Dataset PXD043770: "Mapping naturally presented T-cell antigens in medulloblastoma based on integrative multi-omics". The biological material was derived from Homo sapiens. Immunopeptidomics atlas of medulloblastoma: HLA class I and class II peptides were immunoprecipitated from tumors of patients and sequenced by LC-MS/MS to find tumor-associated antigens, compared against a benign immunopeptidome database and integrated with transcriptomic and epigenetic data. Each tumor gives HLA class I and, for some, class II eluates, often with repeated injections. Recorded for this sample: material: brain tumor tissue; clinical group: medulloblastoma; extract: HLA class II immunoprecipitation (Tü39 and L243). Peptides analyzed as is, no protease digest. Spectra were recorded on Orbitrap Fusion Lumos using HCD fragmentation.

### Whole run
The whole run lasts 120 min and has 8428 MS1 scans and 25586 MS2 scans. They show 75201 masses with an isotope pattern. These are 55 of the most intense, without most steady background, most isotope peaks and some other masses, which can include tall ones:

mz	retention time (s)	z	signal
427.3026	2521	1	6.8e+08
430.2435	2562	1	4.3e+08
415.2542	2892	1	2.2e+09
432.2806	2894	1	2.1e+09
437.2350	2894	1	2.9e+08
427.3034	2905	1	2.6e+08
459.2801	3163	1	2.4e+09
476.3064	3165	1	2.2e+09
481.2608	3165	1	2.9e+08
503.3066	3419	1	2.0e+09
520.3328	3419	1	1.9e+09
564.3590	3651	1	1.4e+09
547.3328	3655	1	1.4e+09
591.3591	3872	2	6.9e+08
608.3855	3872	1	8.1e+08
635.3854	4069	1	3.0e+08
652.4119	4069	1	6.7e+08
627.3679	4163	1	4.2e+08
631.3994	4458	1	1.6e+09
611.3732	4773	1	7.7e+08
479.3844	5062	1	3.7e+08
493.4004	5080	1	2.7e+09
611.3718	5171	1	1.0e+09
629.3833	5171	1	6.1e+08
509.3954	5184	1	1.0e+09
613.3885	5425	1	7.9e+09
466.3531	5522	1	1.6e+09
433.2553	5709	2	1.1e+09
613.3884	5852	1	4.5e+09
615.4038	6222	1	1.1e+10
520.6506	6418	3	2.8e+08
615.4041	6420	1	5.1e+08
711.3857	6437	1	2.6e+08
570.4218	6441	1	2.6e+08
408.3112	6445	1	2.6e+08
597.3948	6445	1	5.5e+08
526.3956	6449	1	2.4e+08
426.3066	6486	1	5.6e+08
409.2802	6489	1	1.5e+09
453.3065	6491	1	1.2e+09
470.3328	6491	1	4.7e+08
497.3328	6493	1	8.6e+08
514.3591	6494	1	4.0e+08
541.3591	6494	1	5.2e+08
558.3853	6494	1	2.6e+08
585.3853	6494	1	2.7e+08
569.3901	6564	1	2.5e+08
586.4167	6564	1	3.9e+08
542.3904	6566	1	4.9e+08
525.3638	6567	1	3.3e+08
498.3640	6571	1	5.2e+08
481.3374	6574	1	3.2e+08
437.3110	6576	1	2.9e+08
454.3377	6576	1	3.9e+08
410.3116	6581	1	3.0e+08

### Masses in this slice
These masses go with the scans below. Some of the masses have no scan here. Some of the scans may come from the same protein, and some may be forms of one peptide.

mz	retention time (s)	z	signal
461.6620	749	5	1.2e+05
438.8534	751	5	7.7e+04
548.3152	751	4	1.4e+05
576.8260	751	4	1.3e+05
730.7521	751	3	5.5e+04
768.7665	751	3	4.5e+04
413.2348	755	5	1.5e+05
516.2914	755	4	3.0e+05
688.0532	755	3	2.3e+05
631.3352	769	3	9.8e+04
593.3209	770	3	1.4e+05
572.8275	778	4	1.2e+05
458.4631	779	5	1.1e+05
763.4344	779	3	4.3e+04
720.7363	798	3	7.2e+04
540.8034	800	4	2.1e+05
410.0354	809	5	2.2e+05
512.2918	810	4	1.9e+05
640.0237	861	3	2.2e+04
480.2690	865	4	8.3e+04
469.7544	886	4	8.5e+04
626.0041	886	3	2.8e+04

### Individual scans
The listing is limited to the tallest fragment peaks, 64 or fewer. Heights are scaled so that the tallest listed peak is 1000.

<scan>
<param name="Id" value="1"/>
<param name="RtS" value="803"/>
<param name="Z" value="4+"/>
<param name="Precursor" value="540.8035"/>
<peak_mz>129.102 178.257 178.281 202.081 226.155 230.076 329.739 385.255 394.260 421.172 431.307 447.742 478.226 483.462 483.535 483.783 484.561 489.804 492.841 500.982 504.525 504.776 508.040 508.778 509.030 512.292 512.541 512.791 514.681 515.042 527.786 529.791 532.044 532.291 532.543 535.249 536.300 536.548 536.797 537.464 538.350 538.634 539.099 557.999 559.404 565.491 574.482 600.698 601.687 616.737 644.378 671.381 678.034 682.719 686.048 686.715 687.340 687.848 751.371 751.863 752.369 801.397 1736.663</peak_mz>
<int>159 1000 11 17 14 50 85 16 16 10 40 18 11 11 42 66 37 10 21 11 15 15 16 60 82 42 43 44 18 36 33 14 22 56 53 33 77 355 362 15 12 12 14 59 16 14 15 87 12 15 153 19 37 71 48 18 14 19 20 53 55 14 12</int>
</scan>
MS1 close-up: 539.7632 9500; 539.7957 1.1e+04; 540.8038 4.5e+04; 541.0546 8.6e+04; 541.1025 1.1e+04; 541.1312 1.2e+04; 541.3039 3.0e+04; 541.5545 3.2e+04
Rank 1: NDMKVRKSSTPEEVKKRK
Chance of being right: 90%
Source protein: Cofilin-1 (CFL1, P23528)
Fragment assignments:
129.102	y1-H2O
202.081	a2
230.076	b2
329.739	y5²⁺
385.255	y6-H2O²⁺
394.260	y6²⁺
431.307	y3
483.535	y16⁴⁺
483.783	y16⁴⁺ iso1
512.292	y17⁴⁺
512.541	y17⁴⁺ iso1
512.791	y17⁴⁺ iso2
536.300	precursor-H2O⁴⁺
536.548	precursor-NH3⁴⁺
536.797	precursor-NH3⁴⁺ iso1
557.999	y14³⁺
559.404	y4
600.698	y15³⁺
644.378	y16³⁺
682.719	y17³⁺
687.340	b12²⁺
687.848	b12²⁺ iso1
751.863	b13²⁺
752.369	b13²⁺ iso1
801.397	b14²⁺

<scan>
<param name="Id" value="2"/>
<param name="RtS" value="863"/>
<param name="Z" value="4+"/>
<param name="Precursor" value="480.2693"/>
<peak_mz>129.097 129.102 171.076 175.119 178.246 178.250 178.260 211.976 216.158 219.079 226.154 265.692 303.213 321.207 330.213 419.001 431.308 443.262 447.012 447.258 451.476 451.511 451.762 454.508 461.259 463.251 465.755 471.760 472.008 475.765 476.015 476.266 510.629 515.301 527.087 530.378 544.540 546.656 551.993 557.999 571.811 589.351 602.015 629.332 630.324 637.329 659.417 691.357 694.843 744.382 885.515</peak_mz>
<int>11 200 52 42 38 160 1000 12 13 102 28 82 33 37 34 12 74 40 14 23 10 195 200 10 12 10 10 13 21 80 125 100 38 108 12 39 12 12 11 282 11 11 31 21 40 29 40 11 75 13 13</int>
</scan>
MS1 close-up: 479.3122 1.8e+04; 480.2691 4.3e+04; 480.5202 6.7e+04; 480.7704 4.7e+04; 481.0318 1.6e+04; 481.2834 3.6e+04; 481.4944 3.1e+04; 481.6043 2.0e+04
Rank 1: DMKVRKSSTPEEVKKR
Chance of being right: 99%
Source protein: Cofilin-1 (CFL1, P23528)
Fragment assignments:
175.119	y1
216.158	y3²⁺
219.079	a2
265.692	y4²⁺
303.213	y2
321.207	y5-H2O²⁺
330.213	y5²⁺
431.308	y3
443.262	y7²⁺
451.511	y15⁴⁺
451.762	y15⁴⁺ iso1
475.765	precursor-H2O⁴⁺
476.015	precursor-NH3⁴⁺
476.266	precursor-NH3⁴⁺ iso1
515.301	y13³⁺
530.378	y4
557.999	y14³⁺
571.811	y10-H2O²⁺
630.324	b11²⁺
659.417	y5
694.843	b12²⁺
744.382	b13²⁺
885.515	y7

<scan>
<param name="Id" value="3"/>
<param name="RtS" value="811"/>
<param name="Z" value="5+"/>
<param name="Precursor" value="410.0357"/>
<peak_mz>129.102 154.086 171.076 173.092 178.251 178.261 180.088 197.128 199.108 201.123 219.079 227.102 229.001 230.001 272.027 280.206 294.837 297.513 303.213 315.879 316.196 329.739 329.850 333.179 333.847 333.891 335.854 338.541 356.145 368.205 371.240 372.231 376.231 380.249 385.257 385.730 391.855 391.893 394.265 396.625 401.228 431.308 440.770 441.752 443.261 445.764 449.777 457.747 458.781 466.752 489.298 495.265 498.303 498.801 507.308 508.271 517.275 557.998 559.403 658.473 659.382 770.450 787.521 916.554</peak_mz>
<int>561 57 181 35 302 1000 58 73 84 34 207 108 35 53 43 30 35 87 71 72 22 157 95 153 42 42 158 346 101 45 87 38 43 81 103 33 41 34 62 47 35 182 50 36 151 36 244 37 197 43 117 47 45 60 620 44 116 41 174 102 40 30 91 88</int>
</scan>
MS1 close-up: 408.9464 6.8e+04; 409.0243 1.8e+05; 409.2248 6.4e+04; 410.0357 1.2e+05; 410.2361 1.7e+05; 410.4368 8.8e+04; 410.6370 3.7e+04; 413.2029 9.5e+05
Relative to scan 1, the neutral mass is about 114.04 Da lighter. The peaks in common include that scan's y3, y4, y5²⁺, y6²⁺ and y14³⁺.
Rank 1: DMKVRKSSTPEEVKKRK
Chance of being right: 99%
Source protein: Cofilin-1 (CFL1, P23528)
Fragment assignments:
129.102	y1-H2O
199.108	int(TP)
219.079	a2
227.102	int(PE)
280.206	y4²⁺
303.213	y2
329.739	y5²⁺
338.541	y8³⁺
356.145	int(PEE)
385.257	y6-H2O²⁺
394.265	y6²⁺
431.308	y3
449.777	y7-H2O²⁺
457.747	b8-H2O²⁺
458.781	y7²⁺
466.752	b8²⁺
498.303	y8-H2O²⁺
498.801	y8-NH3²⁺
507.308	y8²⁺
508.271	b9-H2O²⁺
517.275	b9²⁺
557.998	y14³⁺
559.403	y4
658.473	y5
787.521	y6
916.554	y7

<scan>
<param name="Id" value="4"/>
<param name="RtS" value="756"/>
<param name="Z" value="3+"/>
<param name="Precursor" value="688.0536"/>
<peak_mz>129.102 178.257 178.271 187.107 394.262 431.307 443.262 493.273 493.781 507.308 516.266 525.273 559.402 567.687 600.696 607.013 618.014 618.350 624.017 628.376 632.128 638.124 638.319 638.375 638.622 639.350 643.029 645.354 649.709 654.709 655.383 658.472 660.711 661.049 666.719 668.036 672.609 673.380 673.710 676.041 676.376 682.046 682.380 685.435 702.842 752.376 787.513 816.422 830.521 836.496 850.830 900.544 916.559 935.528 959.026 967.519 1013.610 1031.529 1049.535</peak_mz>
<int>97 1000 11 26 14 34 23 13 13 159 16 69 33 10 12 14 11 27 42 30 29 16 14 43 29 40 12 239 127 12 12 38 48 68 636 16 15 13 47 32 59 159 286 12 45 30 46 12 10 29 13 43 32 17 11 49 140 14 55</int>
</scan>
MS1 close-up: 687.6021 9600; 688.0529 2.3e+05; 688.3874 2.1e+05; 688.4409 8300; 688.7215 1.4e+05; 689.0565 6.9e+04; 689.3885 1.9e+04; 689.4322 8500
Against scan 3, the neutral mass is about 16.00 Da heavier. Recurring here: scan 3's y3, y4, y5, y6, y6²⁺, y7 and y8²⁺. Shifted by that mass, divided by the ion's charge: that scan's b9²⁺ to 525.273.
Rank 1: DM[Oxidation]KVRKSSTPEEVKKRK
Chance of being right: 99%
Source protein: Cofilin-1 (CFL1, P23528)
Fragment assignments:
129.102	y1-H2O
394.262	y6²⁺
431.307	y3
507.308	y8²⁺
516.266	b9-H2O²⁺
525.273	b9²⁺
559.402	y4
600.696	y15³⁺
638.319	b11²⁺
649.709	y16³⁺
658.472	y5
666.719	precursor-CH4SO³⁺
682.046	precursor-H2O³⁺
682.380	precursor-NH3³⁺
702.842	b12²⁺
752.376	b13²⁺
787.513	y6
816.422	b14²⁺
836.496	y14²⁺
900.544	y15²⁺
916.559	y7
1013.610	y8
1031.529	b9-H2O
1049.535	b9

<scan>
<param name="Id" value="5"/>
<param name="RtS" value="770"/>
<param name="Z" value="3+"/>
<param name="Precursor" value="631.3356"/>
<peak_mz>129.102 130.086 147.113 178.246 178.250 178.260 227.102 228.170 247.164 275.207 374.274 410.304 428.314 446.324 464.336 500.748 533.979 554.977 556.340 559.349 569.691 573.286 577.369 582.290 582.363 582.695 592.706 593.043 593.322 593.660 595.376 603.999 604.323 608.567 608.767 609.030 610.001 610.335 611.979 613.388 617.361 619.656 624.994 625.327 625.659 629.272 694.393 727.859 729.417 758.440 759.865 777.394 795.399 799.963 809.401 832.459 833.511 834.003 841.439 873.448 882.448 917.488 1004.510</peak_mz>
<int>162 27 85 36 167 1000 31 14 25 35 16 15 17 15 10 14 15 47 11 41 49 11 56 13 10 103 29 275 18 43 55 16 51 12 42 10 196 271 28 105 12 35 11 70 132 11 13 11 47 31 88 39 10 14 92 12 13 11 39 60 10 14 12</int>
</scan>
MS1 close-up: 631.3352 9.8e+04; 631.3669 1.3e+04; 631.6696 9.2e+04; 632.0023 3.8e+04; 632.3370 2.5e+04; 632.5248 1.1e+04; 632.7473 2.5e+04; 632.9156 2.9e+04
Rank 1: NDM[Oxidation]KVRKSSTPEEVKK
Chance of being right: 99%
Source protein: Cofilin-1 (CFL1, P23528)
Fragment assignments:
129.102	y1-H2O
130.086	y1-NH3
147.113	y1
275.207	y2
374.274	y3
554.977	y14³⁺
573.286	b10-H2O²⁺
582.290	b10²⁺
593.322	y15³⁺
610.001	precursor-CH4SO³⁺
610.335	precursor-CH4SO³⁺ iso1
625.327	precursor-H2O³⁺
625.659	precursor-NH3³⁺
694.393	y12²⁺
729.417	y6
758.440	y13²⁺
759.865	b13²⁺
809.401	b14²⁺
873.448	b15²⁺
917.488	y8
1004.510	y9

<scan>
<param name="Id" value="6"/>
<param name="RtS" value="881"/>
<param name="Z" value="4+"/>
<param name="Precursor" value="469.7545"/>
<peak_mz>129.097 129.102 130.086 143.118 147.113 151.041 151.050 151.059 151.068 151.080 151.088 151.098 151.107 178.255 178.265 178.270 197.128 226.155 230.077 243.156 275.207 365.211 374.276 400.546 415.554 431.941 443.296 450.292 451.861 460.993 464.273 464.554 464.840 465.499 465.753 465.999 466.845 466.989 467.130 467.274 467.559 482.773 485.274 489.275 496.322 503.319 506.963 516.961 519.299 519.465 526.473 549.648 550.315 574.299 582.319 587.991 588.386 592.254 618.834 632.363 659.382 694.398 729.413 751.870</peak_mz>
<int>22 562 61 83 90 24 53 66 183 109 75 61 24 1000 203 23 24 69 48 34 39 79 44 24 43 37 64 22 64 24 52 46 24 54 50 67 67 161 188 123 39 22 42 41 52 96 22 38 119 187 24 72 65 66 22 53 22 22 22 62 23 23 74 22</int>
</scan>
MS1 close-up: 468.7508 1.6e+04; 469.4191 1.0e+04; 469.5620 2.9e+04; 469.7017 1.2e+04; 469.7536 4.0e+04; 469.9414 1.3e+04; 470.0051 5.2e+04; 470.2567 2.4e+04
Against scan 5, the neutral mass is about 16.00 Da lighter. Recurring here: scan 5's y1, y2, y3, y6 and y12²⁺. Shifted by that mass, divided by the ion's charge: that scan's b10²⁺ to 574.299, b13²⁺ to 751.870, y14³⁺ to 549.648, y15³⁺ to 587.991.
Rank 1: NDMKVRKSSTPEEVKK
Chance of being right: 99%
Source protein: Cofilin-1 (CFL1, P23528)
Fragment assignments:
129.102	y1-H2O
130.086	y1-NH3
147.113	y1
230.077	b2
243.156	y4-H2O²⁺
275.207	y2
365.211	y6²⁺
374.276	y3
415.554	b11³⁺
465.499	precursor-NH3⁴⁺
465.753	precursor-NH3⁴⁺ iso1
465.999	precursor-NH3⁴⁺ iso2
503.319	y4
549.648	y14³⁺
574.299	b10²⁺
587.991	y15³⁺
632.363	y5
694.398	y12²⁺
729.413	y6
751.870	b13²⁺

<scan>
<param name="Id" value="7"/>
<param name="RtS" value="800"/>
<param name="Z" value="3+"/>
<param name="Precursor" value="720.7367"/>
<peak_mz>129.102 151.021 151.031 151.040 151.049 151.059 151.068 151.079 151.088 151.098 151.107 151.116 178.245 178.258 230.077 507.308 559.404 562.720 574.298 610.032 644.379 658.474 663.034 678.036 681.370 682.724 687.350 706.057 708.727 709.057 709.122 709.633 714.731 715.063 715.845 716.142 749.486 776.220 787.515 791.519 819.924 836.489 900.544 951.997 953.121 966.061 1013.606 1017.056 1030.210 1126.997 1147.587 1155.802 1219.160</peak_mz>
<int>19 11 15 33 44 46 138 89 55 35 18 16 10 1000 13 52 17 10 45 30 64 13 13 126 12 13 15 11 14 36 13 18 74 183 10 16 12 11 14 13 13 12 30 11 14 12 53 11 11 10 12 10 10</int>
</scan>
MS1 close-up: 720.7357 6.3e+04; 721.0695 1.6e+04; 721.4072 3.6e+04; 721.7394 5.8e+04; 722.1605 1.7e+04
Same neutral mass as scan 1, at another charge and at about the same time. Shared peaks include that scan's b2, b12²⁺, y4, y16³⁺ and y17³⁺.
Rank 1: NDMKVRKSSTPEEVKKRK
Chance of being right: 90%
Source protein: Cofilin-1 (CFL1, P23528)
Fragment assignments:
129.102	y1-H2O
230.077	b2
507.308	y8²⁺
559.404	y4
574.298	b10²⁺
644.379	y16³⁺
658.474	y5
682.724	y17³⁺
687.350	b12²⁺
714.731	precursor-H2O³⁺
715.063	precursor-NH3³⁺
787.515	y6
836.489	y14²⁺
900.544	y15²⁺
966.061	y16²⁺
1013.606	y8
1147.587	b10

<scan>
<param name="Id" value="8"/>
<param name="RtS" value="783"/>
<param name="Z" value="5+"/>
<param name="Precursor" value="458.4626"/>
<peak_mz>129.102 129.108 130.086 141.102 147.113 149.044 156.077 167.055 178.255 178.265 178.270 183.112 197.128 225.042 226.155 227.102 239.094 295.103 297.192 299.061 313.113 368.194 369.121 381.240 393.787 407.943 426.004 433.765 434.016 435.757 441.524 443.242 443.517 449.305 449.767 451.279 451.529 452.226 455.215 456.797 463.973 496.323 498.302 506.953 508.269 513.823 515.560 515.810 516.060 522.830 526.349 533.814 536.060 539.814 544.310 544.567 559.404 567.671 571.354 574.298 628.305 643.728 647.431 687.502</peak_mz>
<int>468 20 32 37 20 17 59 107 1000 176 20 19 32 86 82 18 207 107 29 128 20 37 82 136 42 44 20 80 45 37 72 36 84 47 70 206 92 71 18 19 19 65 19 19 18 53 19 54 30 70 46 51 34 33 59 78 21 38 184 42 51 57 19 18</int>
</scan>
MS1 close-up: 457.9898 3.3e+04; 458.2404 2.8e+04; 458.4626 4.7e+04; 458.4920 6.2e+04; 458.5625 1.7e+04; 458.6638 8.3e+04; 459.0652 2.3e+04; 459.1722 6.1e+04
Relative to scan 7, this peptide measures about 128.09 Da heavier. Recurring here: that scan's b10²⁺. Moved by the same mass, divided by the ion's charge: scan 7's y4 to 687.502 (y5 here), y8²⁺ to 571.354 (y9²⁺ here).
Rank 1: NDMKVRKSSTPEEVKKRKK
Chance of being right: 90%
Source protein: Cofilin-1 (CFL1, P23528)
Fragment assignments:
129.102	y1-H2O
130.086	y1-NH3
147.113	y1
381.240	y9³⁺
393.787	y6²⁺
449.305	y7-H2O²⁺
513.823	y8-H2O²⁺
522.830	y8²⁺
559.404	y4
567.671	y14³⁺
571.354	y9²⁺
574.298	b10²⁺
687.502	y5

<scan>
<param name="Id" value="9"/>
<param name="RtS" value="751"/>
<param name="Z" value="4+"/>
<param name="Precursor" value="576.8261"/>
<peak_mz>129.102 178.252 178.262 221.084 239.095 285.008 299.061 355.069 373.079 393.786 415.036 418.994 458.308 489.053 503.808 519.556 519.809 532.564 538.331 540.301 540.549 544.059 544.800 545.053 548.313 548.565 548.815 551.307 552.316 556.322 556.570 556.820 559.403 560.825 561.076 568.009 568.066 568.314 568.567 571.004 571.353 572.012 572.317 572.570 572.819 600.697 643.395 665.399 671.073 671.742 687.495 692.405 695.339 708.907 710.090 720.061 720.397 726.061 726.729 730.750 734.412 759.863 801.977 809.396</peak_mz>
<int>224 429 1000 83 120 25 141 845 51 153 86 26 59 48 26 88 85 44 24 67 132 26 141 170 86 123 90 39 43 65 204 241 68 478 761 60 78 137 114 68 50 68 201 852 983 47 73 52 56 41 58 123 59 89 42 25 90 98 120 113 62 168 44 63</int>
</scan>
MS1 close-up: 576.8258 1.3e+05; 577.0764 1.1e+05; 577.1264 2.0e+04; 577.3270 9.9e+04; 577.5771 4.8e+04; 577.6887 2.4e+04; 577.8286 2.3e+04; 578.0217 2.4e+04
Against scan 8, the neutral mass is about 16.00 Da heavier. Recurring here: that scan's y4, y5, y6²⁺ and y9²⁺.
Rank 1: NDM[Oxidation]KVRKSSTPEEVKKRKK
Chance of being right: 99%
Source protein: Cofilin-1 (CFL1, P23528)
Fragment assignments:
129.102	y1-H2O
393.786	y6²⁺
458.308	y7²⁺
519.556	y17⁴⁺
519.809	y17⁴⁺ iso1
548.313	y18⁴⁺
548.565	y18⁴⁺ iso1
548.815	y18⁴⁺ iso2
559.403	y4
560.825	precursor-CH4SO⁴⁺
561.076	precursor-CH4SO⁴⁺ iso1
571.353	y9²⁺
572.317	precursor-H2O⁴⁺
572.570	precursor-NH3⁴⁺
572.819	precursor-NH3⁴⁺ iso1
600.697	y15³⁺
643.395	y16³⁺
665.399	y11²⁺
687.495	y5
692.405	y17³⁺
695.339	b12²⁺
708.907	y12²⁺
720.061	b18³⁺
730.750	y18³⁺
759.863	b13²⁺
809.396	b14²⁺

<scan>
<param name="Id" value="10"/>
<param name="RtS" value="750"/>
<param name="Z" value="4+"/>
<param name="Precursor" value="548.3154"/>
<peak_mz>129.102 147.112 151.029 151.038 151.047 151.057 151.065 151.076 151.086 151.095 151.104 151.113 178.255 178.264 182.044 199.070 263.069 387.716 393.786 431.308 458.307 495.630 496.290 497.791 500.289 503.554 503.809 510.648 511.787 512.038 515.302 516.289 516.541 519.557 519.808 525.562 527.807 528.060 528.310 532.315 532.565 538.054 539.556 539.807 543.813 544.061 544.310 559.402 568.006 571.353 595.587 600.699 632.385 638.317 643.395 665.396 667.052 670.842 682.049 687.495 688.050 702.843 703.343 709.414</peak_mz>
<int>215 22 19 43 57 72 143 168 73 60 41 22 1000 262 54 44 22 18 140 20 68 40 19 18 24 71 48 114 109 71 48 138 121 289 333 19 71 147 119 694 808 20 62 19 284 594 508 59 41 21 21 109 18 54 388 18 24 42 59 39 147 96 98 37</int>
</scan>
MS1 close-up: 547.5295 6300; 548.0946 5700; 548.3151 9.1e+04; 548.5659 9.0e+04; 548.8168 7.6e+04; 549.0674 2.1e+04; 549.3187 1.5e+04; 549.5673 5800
Relative to scan 9, this peptide measures about 114.04 Da lighter. Recurring here: that scan's y5, y6²⁺, y7²⁺, y9²⁺, y11²⁺, y15³⁺, y16³⁺ and y17⁴⁺. Moved by the same mass, divided by the ion's charge: scan 9's b12²⁺ to 638.317 (b11²⁺ here), b13²⁺ to 702.843 (b12²⁺ here), b18³⁺ to 682.049 (b17³⁺ here).
Rank 1: DM[Oxidation]KVRKSSTPEEVKKRKK
Chance of being right: 99%
Source protein: Cofilin-1 (CFL1, P23528)
Fragment assignments:
129.102	y1-H2O
147.112	y1
199.070	b2-CH4SO
263.069	b2
387.716	b6²⁺
393.786	y6²⁺
431.308	y3
458.307	y7²⁺
519.557	y17⁴⁺
519.808	y17⁴⁺ iso1
532.315	precursor-CH4SO⁴⁺
532.565	precursor-CH4SO⁴⁺ iso1
543.813	precursor-H2O⁴⁺
544.061	precursor-NH3⁴⁺
544.310	precursor-NH3⁴⁺ iso1
559.402	y4
571.353	y9²⁺
600.699	y15³⁺
638.317	b11²⁺
643.395	y16³⁺
665.396	y11²⁺
682.049	b17³⁺
687.495	y5
702.843	b12²⁺
703.343	b12²⁺ iso1

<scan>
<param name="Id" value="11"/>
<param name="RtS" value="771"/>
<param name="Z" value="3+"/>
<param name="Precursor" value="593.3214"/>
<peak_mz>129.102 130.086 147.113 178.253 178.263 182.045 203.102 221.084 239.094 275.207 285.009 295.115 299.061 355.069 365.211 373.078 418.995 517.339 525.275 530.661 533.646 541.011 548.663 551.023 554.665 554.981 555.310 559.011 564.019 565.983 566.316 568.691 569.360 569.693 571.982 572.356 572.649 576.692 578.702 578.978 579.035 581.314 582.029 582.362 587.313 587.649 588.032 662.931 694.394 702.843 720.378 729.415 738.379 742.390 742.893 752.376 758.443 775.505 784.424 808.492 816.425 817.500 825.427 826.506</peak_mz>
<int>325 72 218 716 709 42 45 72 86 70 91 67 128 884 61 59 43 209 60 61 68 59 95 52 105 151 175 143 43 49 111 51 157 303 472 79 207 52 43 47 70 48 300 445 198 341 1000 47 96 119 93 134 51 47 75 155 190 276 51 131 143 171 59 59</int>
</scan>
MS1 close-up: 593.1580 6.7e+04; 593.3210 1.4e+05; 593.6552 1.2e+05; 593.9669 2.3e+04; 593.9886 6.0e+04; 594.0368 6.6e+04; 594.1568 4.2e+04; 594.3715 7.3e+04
Compared with scan 5, the neutral mass is about 114.04 Da lighter. The peaks in common include scan 5's y1, y2, y6, y12²⁺, y13²⁺ and y14³⁺. Moved by the same mass, divided by the ion's charge: scan 5's b10²⁺ to 525.275 (b9²⁺ here), b13²⁺ to 702.843 (b12²⁺ here), b14²⁺ to 752.376 (b13²⁺ here), b15²⁺ to 816.425 (b14²⁺ here).
Rank 1: DM[Oxidation]KVRKSSTPEEVKK
Chance of being right: 90%
Source protein: Cofilin-1 (CFL1, P23528)
Fragment assignments:
129.102	y1-H2O
130.086	y1-NH3
147.113	y1
275.207	y2
365.211	y6²⁺
525.275	b9²⁺
554.981	y14³⁺
587.313	precursor-H2O³⁺
587.649	precursor-NH3³⁺
694.394	y12²⁺
702.843	b12²⁺
729.415	y6
752.376	b13²⁺
758.443	y13²⁺
816.425	b14²⁺

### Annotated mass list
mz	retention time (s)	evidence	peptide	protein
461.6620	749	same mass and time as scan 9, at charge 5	NDM[Oxidation]KVRKSSTPEEVKKRKK	CFL1
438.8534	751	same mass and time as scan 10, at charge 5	DM[Oxidation]KVRKSSTPEEVKKRKK	CFL1
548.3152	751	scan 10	DM[Oxidation]KVRKSSTPEEVKKRKK	CFL1
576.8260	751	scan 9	NDM[Oxidation]KVRKSSTPEEVKKRKK	CFL1
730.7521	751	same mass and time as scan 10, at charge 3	DM[Oxidation]KVRKSSTPEEVKKRKK	CFL1
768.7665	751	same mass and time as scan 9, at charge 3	NDM[Oxidation]KVRKSSTPEEVKKRKK	CFL1
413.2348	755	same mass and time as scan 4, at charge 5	DM[Oxidation]KVRKSSTPEEVKKRK	CFL1
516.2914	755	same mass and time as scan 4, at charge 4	DM[Oxidation]KVRKSSTPEEVKKRK	CFL1
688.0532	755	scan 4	DM[Oxidation]KVRKSSTPEEVKKRK	CFL1
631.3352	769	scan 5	NDM[Oxidation]KVRKSSTPEEVKK	CFL1
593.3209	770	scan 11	DM[Oxidation]KVRKSSTPEEVKK	CFL1
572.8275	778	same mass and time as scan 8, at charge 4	NDMKVRKSSTPEEVKKRKK	CFL1
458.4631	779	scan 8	NDMKVRKSSTPEEVKKRKK	CFL1
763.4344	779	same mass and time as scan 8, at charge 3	NDMKVRKSSTPEEVKKRKK	CFL1
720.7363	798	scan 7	NDMKVRKSSTPEEVKKRK	CFL1
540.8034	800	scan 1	NDMKVRKSSTPEEVKKRK	CFL1
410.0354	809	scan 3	DMKVRKSSTPEEVKKRK	CFL1
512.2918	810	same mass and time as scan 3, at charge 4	DMKVRKSSTPEEVKKRK	CFL1
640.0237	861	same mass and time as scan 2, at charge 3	DMKVRKSSTPEEVKKR	CFL1
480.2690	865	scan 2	DMKVRKSSTPEEVKKR	CFL1
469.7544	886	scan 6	NDMKVRKSSTPEEVKK	CFL1
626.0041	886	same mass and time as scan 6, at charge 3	NDMKVRKSSTPEEVKK	CFL1

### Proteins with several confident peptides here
- Scans 1, 2, 3, 4, 5, 6, 7, 8, 9, 10 and 11: 7 peptides of Cofilin-1 (CFL1, P23528). These scans cover residues 16-34 of its 166 residues.